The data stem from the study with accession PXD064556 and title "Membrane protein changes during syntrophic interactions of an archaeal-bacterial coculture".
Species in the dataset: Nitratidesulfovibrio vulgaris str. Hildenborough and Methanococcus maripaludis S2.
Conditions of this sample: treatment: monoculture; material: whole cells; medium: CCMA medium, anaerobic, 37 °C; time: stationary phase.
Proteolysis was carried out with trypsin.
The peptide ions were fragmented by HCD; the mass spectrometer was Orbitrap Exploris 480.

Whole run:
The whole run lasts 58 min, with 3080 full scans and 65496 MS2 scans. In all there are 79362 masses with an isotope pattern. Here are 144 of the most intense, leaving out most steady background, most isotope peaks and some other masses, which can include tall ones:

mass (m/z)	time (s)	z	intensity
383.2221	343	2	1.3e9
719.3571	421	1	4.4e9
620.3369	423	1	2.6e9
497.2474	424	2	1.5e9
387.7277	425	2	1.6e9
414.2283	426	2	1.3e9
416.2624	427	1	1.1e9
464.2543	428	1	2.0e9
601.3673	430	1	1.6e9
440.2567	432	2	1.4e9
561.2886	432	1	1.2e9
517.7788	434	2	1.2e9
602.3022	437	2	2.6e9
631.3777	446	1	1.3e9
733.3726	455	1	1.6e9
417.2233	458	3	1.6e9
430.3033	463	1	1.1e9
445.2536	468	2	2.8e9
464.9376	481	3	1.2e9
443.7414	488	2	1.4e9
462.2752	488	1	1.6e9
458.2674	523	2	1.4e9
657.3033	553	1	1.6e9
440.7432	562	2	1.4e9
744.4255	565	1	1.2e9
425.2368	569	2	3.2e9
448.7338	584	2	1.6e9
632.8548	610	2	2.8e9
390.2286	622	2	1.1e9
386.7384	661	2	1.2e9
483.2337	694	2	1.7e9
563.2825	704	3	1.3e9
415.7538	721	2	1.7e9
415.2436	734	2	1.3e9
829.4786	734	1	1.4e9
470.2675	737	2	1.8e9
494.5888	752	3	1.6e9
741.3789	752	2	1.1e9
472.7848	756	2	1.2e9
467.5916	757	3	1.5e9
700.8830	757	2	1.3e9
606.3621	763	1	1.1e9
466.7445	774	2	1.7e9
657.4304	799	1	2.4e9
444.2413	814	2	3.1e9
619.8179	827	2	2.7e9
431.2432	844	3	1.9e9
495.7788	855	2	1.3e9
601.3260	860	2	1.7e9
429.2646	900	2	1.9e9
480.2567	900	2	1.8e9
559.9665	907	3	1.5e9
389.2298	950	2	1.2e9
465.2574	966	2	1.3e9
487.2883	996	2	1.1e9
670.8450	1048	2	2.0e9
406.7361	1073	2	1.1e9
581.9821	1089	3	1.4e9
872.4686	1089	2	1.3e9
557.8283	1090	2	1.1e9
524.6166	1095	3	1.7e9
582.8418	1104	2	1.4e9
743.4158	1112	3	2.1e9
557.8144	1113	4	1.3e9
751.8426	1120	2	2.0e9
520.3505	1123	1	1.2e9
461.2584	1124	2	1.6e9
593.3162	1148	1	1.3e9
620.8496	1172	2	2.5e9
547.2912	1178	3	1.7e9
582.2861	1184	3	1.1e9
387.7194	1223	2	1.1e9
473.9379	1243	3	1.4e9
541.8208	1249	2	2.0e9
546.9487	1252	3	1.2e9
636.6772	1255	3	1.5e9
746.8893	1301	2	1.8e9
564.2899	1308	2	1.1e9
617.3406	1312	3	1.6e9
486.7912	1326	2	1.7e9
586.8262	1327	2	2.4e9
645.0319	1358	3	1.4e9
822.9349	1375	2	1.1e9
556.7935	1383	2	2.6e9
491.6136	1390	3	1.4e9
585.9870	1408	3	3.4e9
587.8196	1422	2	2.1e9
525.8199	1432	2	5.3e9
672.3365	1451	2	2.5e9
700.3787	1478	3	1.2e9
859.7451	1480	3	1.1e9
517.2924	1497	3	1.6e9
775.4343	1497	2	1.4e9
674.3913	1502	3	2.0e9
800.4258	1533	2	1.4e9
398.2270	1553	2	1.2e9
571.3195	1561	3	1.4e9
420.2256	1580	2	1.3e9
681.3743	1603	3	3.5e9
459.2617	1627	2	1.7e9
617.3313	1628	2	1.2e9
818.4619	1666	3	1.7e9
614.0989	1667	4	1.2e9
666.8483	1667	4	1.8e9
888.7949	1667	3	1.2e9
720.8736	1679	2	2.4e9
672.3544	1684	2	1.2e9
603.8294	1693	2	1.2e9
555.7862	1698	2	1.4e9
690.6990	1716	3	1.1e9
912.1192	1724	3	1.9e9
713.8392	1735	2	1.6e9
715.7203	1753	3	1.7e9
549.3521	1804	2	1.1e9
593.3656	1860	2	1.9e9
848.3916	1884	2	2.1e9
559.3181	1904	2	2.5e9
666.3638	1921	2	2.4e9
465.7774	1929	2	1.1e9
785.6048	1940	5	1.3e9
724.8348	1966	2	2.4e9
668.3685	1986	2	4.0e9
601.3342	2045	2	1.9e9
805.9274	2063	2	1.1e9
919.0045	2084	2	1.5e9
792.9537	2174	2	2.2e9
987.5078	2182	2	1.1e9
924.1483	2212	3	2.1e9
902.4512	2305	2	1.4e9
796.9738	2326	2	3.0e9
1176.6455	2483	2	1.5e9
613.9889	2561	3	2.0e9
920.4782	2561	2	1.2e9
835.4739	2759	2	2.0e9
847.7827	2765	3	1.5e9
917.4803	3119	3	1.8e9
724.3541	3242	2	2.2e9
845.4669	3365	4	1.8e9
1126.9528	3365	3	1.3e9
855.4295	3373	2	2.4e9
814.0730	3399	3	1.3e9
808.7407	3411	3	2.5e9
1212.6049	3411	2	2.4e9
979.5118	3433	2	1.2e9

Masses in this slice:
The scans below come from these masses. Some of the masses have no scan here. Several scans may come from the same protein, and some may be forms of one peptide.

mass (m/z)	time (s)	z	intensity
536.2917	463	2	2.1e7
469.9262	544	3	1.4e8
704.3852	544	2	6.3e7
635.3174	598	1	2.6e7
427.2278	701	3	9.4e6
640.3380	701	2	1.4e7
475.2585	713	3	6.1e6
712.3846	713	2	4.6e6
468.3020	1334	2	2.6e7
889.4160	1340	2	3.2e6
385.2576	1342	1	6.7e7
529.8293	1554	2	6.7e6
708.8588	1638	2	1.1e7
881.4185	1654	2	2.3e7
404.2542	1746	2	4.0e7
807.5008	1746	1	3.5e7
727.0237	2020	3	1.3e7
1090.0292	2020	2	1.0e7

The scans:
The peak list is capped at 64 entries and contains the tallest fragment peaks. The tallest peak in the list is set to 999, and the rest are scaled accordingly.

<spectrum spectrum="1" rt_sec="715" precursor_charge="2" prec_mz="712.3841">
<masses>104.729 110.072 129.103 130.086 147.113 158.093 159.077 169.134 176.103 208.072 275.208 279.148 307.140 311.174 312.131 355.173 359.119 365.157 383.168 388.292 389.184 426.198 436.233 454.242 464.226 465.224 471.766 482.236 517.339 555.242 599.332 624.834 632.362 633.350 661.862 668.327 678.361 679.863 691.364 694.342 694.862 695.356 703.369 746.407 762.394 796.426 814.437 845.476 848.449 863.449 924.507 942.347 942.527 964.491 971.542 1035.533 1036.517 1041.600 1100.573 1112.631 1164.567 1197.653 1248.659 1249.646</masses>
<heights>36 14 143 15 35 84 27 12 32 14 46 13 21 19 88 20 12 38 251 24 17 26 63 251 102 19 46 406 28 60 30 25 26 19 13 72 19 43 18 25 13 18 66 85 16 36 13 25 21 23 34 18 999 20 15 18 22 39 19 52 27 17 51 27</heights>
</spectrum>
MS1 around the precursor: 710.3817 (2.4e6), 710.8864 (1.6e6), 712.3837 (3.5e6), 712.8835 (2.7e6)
Peak assignments:
147.113 → y1
275.208 → y2
388.292 → y3
517.339 → y4
632.362 → y5
746.407 → y6
845.476 → y7
942.527 → y8
471.766 → y8(2+)
1041.600 → y9
1112.631 → y10
633.350 → y11(2+)
661.862 → y12(2+)
159.077 → b2
312.131 → b3
383.168 → b4
482.236 → b5
678.361 → b7
129.103 → y1-H2O
130.086 → y1-NH3
924.507 → y8-H2O
1248.659 → y11-NH3
624.834 → y11-NH3(2+)
365.157 → b4-H2O
464.226 → b5-H2O
355.173 → a4
454.242 → a5
703.369 → precursor-H2O(2+)
311.174 → int. PVN
359.119 → int. NDE
426.198 → int. PVND
555.242 → int. PVNDE
668.327 → int. PVNDEI
110.072 → H immonium
Top hit: TGH(ox)AVPVNDEIKK - fairly high, 90%
Source protein: H(2)/formate:CoB-CoM heterodisulfide,ferredoxin reductase subunit C1 (hdrC1, Q6LY39)

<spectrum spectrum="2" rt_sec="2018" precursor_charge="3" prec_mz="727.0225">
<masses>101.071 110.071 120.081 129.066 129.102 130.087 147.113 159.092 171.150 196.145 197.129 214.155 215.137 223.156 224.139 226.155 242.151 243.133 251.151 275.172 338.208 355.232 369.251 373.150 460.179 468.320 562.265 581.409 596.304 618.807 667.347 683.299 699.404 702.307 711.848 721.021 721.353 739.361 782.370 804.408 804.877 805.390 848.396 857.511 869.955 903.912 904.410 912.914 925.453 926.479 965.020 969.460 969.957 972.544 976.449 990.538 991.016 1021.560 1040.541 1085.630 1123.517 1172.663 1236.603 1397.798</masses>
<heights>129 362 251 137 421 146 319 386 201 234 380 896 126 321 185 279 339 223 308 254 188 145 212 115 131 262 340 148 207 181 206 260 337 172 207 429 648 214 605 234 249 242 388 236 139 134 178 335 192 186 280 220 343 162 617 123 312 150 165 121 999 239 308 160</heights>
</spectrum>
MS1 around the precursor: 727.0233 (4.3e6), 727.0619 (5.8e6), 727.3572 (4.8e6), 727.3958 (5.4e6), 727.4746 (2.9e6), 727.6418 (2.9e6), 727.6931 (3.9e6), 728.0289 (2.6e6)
Peak assignments:
147.113 → y1
275.172 → y2
596.304 → y5
667.347 → y6
804.408 → y7
976.449 → y9
1123.517 → y10
562.265 → y10(2+)
1236.603 → y11
618.807 → y11(2+)
711.848 → y12(2+)
804.877 → y14(2+)
848.396 → y15(2+)
912.914 → y16(2+)
969.460 → y17(2+)
242.151 → b2
355.232 → b3
129.102 → y1-H2O
130.087 → y1-NH3
903.912 → y16-H2O(2+)
904.410 → y16-NH3(2+)
224.139 → b2-H2O
338.208 → b3-NH3
739.361 → b7-H2O
925.453 → b8-H2O
101.071 → a1
214.155 → a2
721.021 → precursor-H2O(3+)
721.353 → precursor-NH3(3+)
243.133 → int. IE
373.150 → int. GEW
110.071 → H immonium
120.081 → F immonium
159.092 → W immonium
969.957 → y17(2+)+i
Top hit: QIIESGEWIFGDHASSFQK - high, 99%
Source protein: H(2)/formate:CoB-CoM heterodisulfide,ferredoxin reductase subunit C1 (hdrC1, Q6LY39)
Probable co-eluting peptide: HIESSEVPKSLDGLVEAIGAK, 3+, precursor 727.06. Ions: b2 251.151, b6 683.299, b7 782.370, y9 857.511, y10 972.544, y11 1085.630, y14 1397.798

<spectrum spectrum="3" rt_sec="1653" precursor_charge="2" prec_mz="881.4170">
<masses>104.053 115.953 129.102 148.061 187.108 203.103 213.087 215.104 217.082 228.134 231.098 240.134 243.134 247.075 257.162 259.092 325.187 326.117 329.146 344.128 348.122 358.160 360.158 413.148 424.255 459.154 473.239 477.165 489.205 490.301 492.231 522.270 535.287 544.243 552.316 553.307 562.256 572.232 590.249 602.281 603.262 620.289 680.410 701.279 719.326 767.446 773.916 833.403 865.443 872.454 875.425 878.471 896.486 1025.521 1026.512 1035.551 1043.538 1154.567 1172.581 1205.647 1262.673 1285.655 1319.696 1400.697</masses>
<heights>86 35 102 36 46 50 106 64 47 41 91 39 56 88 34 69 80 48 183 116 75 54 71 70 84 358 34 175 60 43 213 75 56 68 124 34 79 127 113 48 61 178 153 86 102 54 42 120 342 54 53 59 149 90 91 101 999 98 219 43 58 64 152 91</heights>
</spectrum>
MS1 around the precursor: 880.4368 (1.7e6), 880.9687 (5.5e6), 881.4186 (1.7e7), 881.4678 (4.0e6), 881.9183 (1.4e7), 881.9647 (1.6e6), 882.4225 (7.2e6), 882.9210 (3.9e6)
Peak assignments:
148.061 → y1
492.231 → y4
620.289 → y5
833.403 → y7
1043.538 → y9
522.270 → y9(2+)
1172.581 → y10
1285.655 → y11
1400.697 → y12
231.098 → b2
477.165 → b4
590.249 → b5
259.092 → y2-H2O
602.281 → y5-H2O
603.262 → y5-NH3
1025.521 → y9-H2O
1026.512 → y9-NH3
1154.567 → y10-H2O
213.087 → b2-H2O
344.128 → b3-H2O
459.154 → b4-H2O
701.279 → b6-H2O
203.103 → a2
562.256 → a5
217.082 → int. SE
228.134 → int. LN
243.134 → int. LE
247.075 → int. MD
257.162 → int. QK
325.187 → int. PLN
348.122 → int. TMD
358.160 → int. DLE
360.158 → int. MDL
424.255 → int. PLNV
473.239 → int. QKSE
489.205 → int. MDLE
552.316 → int. PLNVQ
680.410 → int. PLNVQK
104.053 → M immonium
Top hit: ETMDLEPLNVQKSEE - high, 99%
Source protein: H(2)/formate:CoB-CoM heterodisulfide,ferredoxin reductase subunit C1 (hdrC1, Q6LY39)
Probable co-eluting peptide: DVNLGGGLGIPYDKNTK, 2+, precursor 880.97. Ions: b2 215.104, b3 329.146, y4 490.301, y7 865.443, b10 896.486, y9 1035.551, y11 1205.647, y12 1262.673, y13 1319.696

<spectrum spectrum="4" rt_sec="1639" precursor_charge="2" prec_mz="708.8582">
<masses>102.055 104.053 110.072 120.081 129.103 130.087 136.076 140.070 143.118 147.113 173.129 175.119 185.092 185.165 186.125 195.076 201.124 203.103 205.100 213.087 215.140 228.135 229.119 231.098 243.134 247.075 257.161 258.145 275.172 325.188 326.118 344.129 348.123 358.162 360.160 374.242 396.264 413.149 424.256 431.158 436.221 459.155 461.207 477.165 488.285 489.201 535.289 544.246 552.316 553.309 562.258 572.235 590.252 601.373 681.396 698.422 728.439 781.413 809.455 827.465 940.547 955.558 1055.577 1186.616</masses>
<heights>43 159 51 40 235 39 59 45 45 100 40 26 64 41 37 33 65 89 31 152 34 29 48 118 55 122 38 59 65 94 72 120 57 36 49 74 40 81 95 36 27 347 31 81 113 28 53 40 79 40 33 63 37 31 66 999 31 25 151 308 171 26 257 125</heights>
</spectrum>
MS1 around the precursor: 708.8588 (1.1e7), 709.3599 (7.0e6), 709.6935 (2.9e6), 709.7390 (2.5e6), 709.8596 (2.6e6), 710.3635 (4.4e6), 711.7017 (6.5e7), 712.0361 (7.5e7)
Relative to scan 3, this peptide measures about 345.12 Da lighter. Recurring here: that scan's b2, b4 and b5. Shifted by that mass: scan 3's y4 to 147.113 (y1 here), y5 to 275.172 (y2 here), y7 to 488.285 (y4 here), y9 to 698.422 (y6 here), y10 to 827.465 (y7 here).
Peak assignments:
147.113 → y1
275.172 → y2
374.242 → y3
488.285 → y4
601.373 → y5
698.422 → y6
827.465 → y7
940.547 → y8
1055.577 → y9
1186.616 → y10
231.098 → b2
477.165 → b4
590.252 → b5
129.103 → y1-H2O
130.087 → y1-NH3
257.161 → y2-H2O
258.145 → y2-NH3
681.396 → y6-NH3
809.455 → y7-H2O
213.087 → b2-H2O
344.129 → b3-H2O
459.155 → b4-H2O
572.235 → b5-H2O
102.055 → a1
203.103 → a2
562.258 → a5
201.124 → int. DL-CO
215.140 → int. LE-CO
228.135 → int. LN
229.119 → int. DL
243.134 → int. LE
247.075 → int. MD
325.188 → int. PLN
348.123 → int. TMD
358.162 → int. DLE
360.160 → int. MDL
424.256 → int. PLNV
461.207 → int. TMDL
489.201 → int. MDLE
552.316 → int. PLNVQ
104.053 → M immonium
Top hit: ETMDLEPLNVQK - high, 99%
Source protein: H(2)/formate:CoB-CoM heterodisulfide,ferredoxin reductase subunit C1 (hdrC1, Q6LY39)

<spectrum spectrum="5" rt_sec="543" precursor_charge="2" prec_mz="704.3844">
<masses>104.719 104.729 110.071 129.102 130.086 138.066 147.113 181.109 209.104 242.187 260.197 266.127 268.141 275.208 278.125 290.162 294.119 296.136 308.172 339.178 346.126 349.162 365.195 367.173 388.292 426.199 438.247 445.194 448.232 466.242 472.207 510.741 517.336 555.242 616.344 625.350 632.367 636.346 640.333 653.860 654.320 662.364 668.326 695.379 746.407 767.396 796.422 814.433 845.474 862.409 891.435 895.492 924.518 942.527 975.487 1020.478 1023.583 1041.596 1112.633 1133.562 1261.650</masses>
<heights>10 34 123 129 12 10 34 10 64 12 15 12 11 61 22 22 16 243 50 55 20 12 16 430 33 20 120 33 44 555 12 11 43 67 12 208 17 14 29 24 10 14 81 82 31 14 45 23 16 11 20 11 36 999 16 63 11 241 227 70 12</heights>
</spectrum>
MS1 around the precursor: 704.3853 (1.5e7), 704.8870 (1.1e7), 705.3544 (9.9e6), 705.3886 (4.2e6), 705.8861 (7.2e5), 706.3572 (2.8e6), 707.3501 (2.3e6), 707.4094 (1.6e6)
Compared with scan 1, the neutral mass is about 16.00 Da lighter. Shared peaks include that scan's y3, y4, y5, y6, y7, y8, y9 and y10. Shifted by that mass, divided by the ion's charge: that scan's b3 to 296.136, b4 to 367.173, b5 to 466.242, b7 to 662.364, y11(2+) to 625.350.
Peak assignments:
147.113 → y1
275.208 → y2
388.292 → y3
517.336 → y4
632.367 → y5
746.407 → y6
845.474 → y7
942.527 → y8
1041.596 → y9
1112.633 → y10
625.350 → y11(2+)
653.860 → y12(2+)
296.136 → b3
367.173 → b4
466.242 → b5
662.364 → b7
891.435 → b9
1020.478 → b10
510.741 → b10(2+)
1133.562 → b11
1261.650 → b12
129.102 → y1-H2O
130.086 → y1-NH3
365.195 → y6-NH3(2+)
924.518 → y8-H2O
1023.583 → y9-H2O
616.344 → y11-H2O(2+)
278.125 → b3-H2O
349.162 → b4-H2O
448.232 → b5-H2O
268.141 → a3
339.178 → a4
438.247 → a5
695.379 → precursor-H2O(2+)
181.109 → int. HA-CO
209.104 → int. HA
242.187 → int. IK
266.127 → int. GHA
308.172 → int. HAV
426.199 → int. PVND
472.207 → int. NDEI
555.242 → int. PVNDE
668.326 → int. PVNDEI
110.071 → H immonium
Top hit: TGHAVPVNDEIKK - high, 99%
Source protein: H(2)/formate:CoB-CoM heterodisulfide,ferredoxin reductase subunit C1 (hdrC1, Q6LY39)

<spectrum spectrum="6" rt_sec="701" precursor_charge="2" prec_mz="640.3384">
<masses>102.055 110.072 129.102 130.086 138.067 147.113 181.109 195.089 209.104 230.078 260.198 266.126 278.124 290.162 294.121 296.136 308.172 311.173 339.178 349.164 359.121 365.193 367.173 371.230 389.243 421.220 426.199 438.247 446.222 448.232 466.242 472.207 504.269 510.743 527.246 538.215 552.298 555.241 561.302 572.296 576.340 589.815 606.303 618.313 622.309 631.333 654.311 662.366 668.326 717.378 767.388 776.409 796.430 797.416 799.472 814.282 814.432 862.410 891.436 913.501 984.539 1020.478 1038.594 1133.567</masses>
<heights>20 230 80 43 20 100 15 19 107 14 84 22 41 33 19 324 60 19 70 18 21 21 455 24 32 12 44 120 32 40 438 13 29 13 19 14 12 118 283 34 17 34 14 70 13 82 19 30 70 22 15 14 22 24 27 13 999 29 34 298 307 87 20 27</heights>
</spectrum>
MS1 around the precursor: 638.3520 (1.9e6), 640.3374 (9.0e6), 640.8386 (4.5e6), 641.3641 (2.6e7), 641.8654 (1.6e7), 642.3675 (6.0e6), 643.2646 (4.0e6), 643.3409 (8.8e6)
Against scan 5, this peptide measures about 128.09 Da lighter. Recurring here: that scan's b4, b5, b7, b9, b10, b10(2+), b11 and y1. Shifted by that mass: scan 5's y3 to 260.198 (y2 here), y4 to 389.243 (y3 here), y5 to 504.269 (y4 here), y6 to 618.313 (y5 here), y7 to 717.378 (y6 here).
Peak assignments:
147.113 → y1
260.198 → y2
389.243 → y3
504.269 → y4
618.313 → y5
717.378 → y6
814.432 → y7
913.501 → y8
984.539 → y9
561.302 → y10(2+)
589.815 → y11(2+)
296.136 → b3
367.173 → b4
466.242 → b5
662.366 → b7
776.409 → b8
891.436 → b9
446.222 → b9(2+)
1020.478 → b10
510.743 → b10(2+)
1133.567 → b11
129.102 → y1-H2O
130.086 → y1-NH3
371.230 → y3-H2O
796.430 → y7-H2O
552.298 → y10-H2O(2+)
278.124 → b3-H2O
349.164 → b4-H2O
448.232 → b5-H2O
339.178 → a4
438.247 → a5
631.333 → precursor-H2O(2+)
181.109 → int. HA-CO
195.089 → int. GH
209.104 → int. HA
230.078 → int. ND
266.126 → int. GHA
308.172 → int. HAV
311.173 → int. PVN
359.121 → int. NDE
365.193 → int. GHAV
426.199 → int. PVND
472.207 → int. NDEI
555.241 → int. PVNDE
668.326 → int. PVNDEI
102.055 → E immonium
110.072 → H immonium
Top hit: TGHAVPVNDEIK - high, 99%
Source protein: H(2)/formate:CoB-CoM heterodisulfide,ferredoxin reductase subunit C1 (hdrC1, Q6LY39)

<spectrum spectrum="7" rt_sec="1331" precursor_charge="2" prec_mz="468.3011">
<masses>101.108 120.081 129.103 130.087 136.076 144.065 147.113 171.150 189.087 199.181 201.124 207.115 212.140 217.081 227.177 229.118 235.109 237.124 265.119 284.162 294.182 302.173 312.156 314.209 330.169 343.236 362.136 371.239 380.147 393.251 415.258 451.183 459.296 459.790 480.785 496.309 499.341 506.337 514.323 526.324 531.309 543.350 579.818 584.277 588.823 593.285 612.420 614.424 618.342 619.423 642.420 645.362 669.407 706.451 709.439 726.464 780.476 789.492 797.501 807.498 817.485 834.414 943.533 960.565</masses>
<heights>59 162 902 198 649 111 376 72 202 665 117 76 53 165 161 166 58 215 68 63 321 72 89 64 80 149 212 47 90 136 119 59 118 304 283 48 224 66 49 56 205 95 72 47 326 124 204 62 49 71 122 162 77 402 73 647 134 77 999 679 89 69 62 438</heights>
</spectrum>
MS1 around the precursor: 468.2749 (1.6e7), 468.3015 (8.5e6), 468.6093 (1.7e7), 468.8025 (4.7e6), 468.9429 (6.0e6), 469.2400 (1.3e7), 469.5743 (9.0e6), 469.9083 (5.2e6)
Peak assignments:
147.113 → y1
294.182 → y2
393.251 → y3
506.337 → y4
619.423 → y5
706.451 → y6
807.498 → y7
543.350 → b5
642.420 → b6
789.492 → b7
129.103 → y1-H2O
130.087 → y1-NH3
212.140 → b2-H2O
526.324 → b5-NH3
101.108 → a1
614.424 → a6
459.296 → precursor-H2O(2+)
459.790 → precursor-NH3(2+)
284.162 → int. TSL-H2O
302.173 → int. TSL
314.209 → int. SLL
415.258 → int. TSLL
120.081 → F immonium
Top hit: KTSLLVFK - high, 99%
Source protein: H(2)/formate:CoB-CoM heterodisulfide,ferredoxin reductase subunit C1 (hdrC1, Q6LY39)
Probable co-eluting peptide: ILDTYANIRPVK, 3+, precursor 468.28. Ions: b2 227.177, y3 343.236, y5 612.420, y6 726.464, y7 797.501, y8 960.565

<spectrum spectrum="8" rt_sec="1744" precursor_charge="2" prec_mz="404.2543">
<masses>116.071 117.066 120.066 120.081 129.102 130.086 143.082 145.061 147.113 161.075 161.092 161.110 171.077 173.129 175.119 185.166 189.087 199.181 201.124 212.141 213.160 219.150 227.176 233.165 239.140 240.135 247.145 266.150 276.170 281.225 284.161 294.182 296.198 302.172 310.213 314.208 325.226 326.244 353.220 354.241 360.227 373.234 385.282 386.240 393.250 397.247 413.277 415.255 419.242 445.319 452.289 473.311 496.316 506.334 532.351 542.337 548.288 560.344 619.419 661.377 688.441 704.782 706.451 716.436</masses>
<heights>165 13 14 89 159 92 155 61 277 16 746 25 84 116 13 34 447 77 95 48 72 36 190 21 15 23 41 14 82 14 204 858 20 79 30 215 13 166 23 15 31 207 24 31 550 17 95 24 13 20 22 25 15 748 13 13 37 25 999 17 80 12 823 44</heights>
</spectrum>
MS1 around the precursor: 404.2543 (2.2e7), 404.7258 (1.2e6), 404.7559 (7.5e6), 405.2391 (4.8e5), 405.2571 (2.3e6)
Compared with scan 7, this peptide measures about 128.09 Da lighter. Recurring here: scan 7's y1, y2, y3, y4, y5 and y6. Shifted by that mass: scan 7's b5 to 415.255 (b4 here).
Peak assignments:
147.113 → y1
294.182 → y2
393.250 → y3
506.334 → y4
619.419 → y5
310.213 → y5(2+)
706.451 → y6
189.087 → b2
302.172 → b3
415.255 → b4
129.102 → y1-H2O
130.086 → y1-NH3
276.170 → y2-H2O
688.441 → y6-H2O
171.077 → b2-H2O
284.161 → b3-H2O
397.247 → b4-H2O
496.316 → b5-H2O
161.092 → a2
173.129 → int. SL-CO
185.166 → int. LV-CO
199.181 → int. LL-CO
201.124 → int. SL
213.160 → int. LV
219.150 → int. VF-CO
227.176 → int. LL
247.145 → int. VF
296.198 → int. SLL-H2O
314.208 → int. SLL
326.244 → int. LLV
360.227 → int. LVF
413.277 → int. SLLV
473.311 → int. LLVF
120.081 → F immonium
Top hit: TSLLVFK - high, 99%
Source protein: H(2)/formate:CoB-CoM heterodisulfide,ferredoxin reductase subunit C1 (hdrC1, Q6LY39)

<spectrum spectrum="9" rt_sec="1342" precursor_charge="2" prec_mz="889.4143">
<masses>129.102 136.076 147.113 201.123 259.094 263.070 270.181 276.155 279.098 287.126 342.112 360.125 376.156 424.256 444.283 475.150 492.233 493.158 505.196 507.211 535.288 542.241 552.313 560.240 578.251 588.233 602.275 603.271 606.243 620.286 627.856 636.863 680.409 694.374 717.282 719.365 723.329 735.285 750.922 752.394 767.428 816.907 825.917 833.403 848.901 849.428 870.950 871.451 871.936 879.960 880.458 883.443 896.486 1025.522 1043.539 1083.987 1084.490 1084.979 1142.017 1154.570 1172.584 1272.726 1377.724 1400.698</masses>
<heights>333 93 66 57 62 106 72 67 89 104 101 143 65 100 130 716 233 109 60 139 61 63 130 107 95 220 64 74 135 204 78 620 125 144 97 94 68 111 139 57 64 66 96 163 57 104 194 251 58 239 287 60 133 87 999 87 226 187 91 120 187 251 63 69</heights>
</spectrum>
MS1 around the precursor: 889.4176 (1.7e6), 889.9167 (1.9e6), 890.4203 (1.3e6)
Against scan 3, the neutral mass is about 15.99 Da heavier. The peaks in common include that scan's y4, y5, y7, y9, y10 and y12. Moved by the same mass: scan 3's b4 to 493.158, b5 to 606.243.
Peak assignments:
492.233 → y4
620.286 → y5
719.365 → y6
833.403 → y7
1043.539 → y9
1172.584 → y10
1400.698 → y12
493.158 → b4
606.243 → b5
735.285 → b6
259.094 → y2-H2O
602.275 → y5-H2O
603.271 → y5-NH3
1025.522 → y9-H2O
1154.570 → y10-H2O
360.125 → b3-H2O
475.150 → b4-H2O
588.233 → b5-H2O
717.282 → b6-H2O
578.251 → a5
263.070 → int. M(ox)D
376.156 → int. M(ox)DL
424.256 → int. PLNV
505.196 → int. M(ox)DLE
552.313 → int. PLNVQ
680.409 → int. PLNVQK
Top hit: ETM(ox)DLEPLNVQKSEE - high, 99%
Source protein: H(2)/formate:CoB-CoM heterodisulfide,ferredoxin reductase subunit C1 (hdrC1, Q6LY39)

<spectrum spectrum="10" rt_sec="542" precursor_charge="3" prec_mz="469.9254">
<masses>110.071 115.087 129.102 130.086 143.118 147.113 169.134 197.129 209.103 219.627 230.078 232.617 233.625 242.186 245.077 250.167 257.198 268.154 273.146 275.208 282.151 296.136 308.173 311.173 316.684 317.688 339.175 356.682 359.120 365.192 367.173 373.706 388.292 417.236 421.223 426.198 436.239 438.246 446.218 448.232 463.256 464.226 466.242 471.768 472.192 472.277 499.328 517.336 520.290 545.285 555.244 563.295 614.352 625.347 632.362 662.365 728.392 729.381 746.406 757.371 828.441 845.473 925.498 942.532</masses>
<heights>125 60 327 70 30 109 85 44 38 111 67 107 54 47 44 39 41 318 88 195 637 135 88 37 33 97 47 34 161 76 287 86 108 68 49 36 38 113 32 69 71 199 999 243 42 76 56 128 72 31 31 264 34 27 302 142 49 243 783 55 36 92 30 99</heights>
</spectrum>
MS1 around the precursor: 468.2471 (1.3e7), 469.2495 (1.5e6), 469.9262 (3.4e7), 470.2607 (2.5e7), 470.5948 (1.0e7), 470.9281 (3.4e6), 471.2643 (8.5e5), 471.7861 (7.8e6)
Same neutral mass as scan 5, at another charge and at about the same time. The peaks in common include that scan's y2, y3, y4, y5, y6, y7, y8 and y11(2+).
Peak assignments:
147.113 → y1
275.208 → y2
388.292 → y3
517.336 → y4
632.362 → y5
316.684 → y5(2+)
746.406 → y6
373.706 → y6(2+)
845.473 → y7
942.532 → y8
471.768 → y8(2+)
625.347 → y11(2+)
417.236 → y11(3+)
436.239 → y12(3+)
296.136 → b3
367.173 → b4
466.242 → b5
233.625 → b5(2+)
563.295 → b6
282.151 → b6(2+)
662.365 → b7
446.218 → b9(2+)
129.102 → y1-H2O
130.086 → y1-NH3
257.198 → y2-H2O
499.328 → y4-H2O
250.167 → y4-H2O(2+)
614.352 → y5-H2O
308.173 → y5-NH3(2+)
728.392 → y6-H2O
729.381 → y6-NH3
365.192 → y6-NH3(2+)
828.441 → y7-NH3
925.498 → y8-NH3
463.256 → y8-NH3(2+)
448.232 → b5-H2O
545.285 → b6-H2O
273.146 → b6-H2O(2+)
438.246 → a5
169.134 → int. VP-CO
197.129 → int. VP
209.103 → int. HA
230.078 → int. ND
242.186 → int. IK
245.077 → int. DE
311.173 → int. PVN
359.120 → int. NDE
426.198 → int. PVND
555.244 → int. PVNDE
110.071 → H immonium
Top hit: TGHAVPVNDEIKK - high, 99%
Source protein: H(2)/formate:CoB-CoM heterodisulfide,ferredoxin reductase subunit C1 (hdrC1, Q6LY39)

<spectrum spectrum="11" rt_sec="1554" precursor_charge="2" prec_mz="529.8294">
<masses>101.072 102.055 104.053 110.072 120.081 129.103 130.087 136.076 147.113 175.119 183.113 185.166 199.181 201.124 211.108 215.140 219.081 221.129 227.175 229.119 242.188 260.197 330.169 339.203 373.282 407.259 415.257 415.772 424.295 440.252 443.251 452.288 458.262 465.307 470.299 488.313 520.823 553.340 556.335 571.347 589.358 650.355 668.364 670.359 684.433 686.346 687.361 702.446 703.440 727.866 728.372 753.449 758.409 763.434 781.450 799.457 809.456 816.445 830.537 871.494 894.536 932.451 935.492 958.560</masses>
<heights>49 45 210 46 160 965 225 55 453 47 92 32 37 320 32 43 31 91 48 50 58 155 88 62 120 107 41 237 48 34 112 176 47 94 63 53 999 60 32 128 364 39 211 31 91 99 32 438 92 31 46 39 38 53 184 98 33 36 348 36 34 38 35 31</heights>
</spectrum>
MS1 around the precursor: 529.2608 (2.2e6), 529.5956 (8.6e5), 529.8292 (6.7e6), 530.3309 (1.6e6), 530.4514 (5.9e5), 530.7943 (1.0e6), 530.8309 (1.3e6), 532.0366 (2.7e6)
Peak assignments:
147.113 → y1
260.197 → y2
373.282 → y3
488.313 → y4
589.358 → y5
702.446 → y6
830.537 → y7
415.772 → y7(2+)
465.307 → y8(2+)
229.119 → b2
470.299 → b4
571.347 → b5
799.457 → b7
129.103 → y1-H2O
130.087 → y1-NH3
242.188 → y2-H2O
684.433 → y6-H2O
407.259 → y7-NH3(2+)
211.108 → b2-H2O
339.203 → b3-H2O
452.288 → b4-H2O
553.340 → b5-H2O
668.364 → b6-H2O
781.450 → b7-H2O
894.536 → b8-H2O
102.055 → a1
201.124 → a2
520.823 → precursor-H2O(2+)
199.181 → int. II-CO
215.140 → int. IT
227.175 → int. II
330.169 → int. ITD
443.251 → int. ITDI
458.262 → int. KITD
Top hit: EVKITDIIK - high, 99%
Source protein: H(2)/formate:CoB-CoM heterodisulfide,ferredoxin reductase subunit C1 (hdrC1, Q6LY39)

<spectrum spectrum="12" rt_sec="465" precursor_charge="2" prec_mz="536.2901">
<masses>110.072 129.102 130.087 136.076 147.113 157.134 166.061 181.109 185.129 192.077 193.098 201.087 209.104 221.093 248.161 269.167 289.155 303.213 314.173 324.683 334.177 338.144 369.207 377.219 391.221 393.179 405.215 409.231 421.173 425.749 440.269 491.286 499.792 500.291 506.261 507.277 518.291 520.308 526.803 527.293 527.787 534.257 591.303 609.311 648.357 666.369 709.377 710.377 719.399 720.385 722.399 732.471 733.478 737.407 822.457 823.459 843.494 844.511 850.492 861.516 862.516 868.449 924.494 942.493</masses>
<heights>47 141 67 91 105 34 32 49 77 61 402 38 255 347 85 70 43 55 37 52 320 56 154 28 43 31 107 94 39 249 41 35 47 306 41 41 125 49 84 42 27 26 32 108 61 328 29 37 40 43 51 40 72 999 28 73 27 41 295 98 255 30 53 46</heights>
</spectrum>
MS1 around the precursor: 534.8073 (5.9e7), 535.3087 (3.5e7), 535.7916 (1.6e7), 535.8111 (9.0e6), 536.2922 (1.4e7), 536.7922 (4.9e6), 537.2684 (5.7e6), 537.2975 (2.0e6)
Peak assignments:
147.113 → y1
303.213 → y2
440.269 → y3
269.167 → y4(2+)
666.369 → y5
737.407 → y6
369.207 → y6(2+)
850.492 → y7
425.749 → y7(2+)
507.277 → y8(2+)
221.093 → b2
334.177 → b3
405.215 → b4
534.257 → b5
129.102 → y1-H2O
130.087 → y1-NH3
648.357 → y5-H2O
324.683 → y5-H2O(2+)
719.399 → y6-H2O
720.385 → y6-NH3
193.098 → a2
377.219 → a4
506.261 → a5
157.134 → int. IA-CO
185.129 → int. IA
201.087 → int. AE
314.173 → int. IAE
391.221 → int. PHR
110.072 → H immonium
136.076 → Y immonium
Top hit: GYIAEPHRK isolated at M+1 - fairly high, 90%
Source protein: H(2)/formate:CoB-CoM heterodisulfide,ferredoxin reductase subunit C1 (hdrC1, Q6LY39)

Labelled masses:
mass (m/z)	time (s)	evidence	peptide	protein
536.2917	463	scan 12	GYIAEPHRK isolated at M+1	hdrC1
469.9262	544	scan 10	TGHAVPVNDEIKK	hdrC1
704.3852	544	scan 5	TGHAVPVNDEIKK	hdrC1
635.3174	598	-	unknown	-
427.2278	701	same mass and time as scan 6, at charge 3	TGHAVPVNDEIK	hdrC1
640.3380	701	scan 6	TGHAVPVNDEIK	hdrC1
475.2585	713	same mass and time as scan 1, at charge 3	TGH(ox)AVPVNDEIKK	hdrC1
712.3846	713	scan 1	TGH(ox)AVPVNDEIKK	hdrC1
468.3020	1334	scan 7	KTSLLVFK	hdrC1
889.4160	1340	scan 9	ETM(ox)DLEPLNVQKSEE	hdrC1
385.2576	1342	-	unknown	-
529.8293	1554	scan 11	EVKITDIIK	hdrC1
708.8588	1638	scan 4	ETMDLEPLNVQK	hdrC1
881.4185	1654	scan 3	ETMDLEPLNVQKSEE	hdrC1
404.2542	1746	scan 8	TSLLVFK	hdrC1
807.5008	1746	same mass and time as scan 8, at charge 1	TSLLVFK	hdrC1
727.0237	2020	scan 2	QIIESGEWIFGDHASSFQK	hdrC1
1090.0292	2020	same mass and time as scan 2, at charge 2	QIIESGEWIFGDHASSFQK	hdrC1

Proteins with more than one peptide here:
- Scans 1, 2, 3, 4, 5, 6, 7, 8, 9, 10, 11 and 12: 9 peptides of H(2)/formate:CoB-CoM heterodisulfide,ferredoxin reductase subunit C1 (hdrC1, Q6LY39). These scans cover residues 15-33, 90-98, 108-136 and 178-192 of its 192 residues.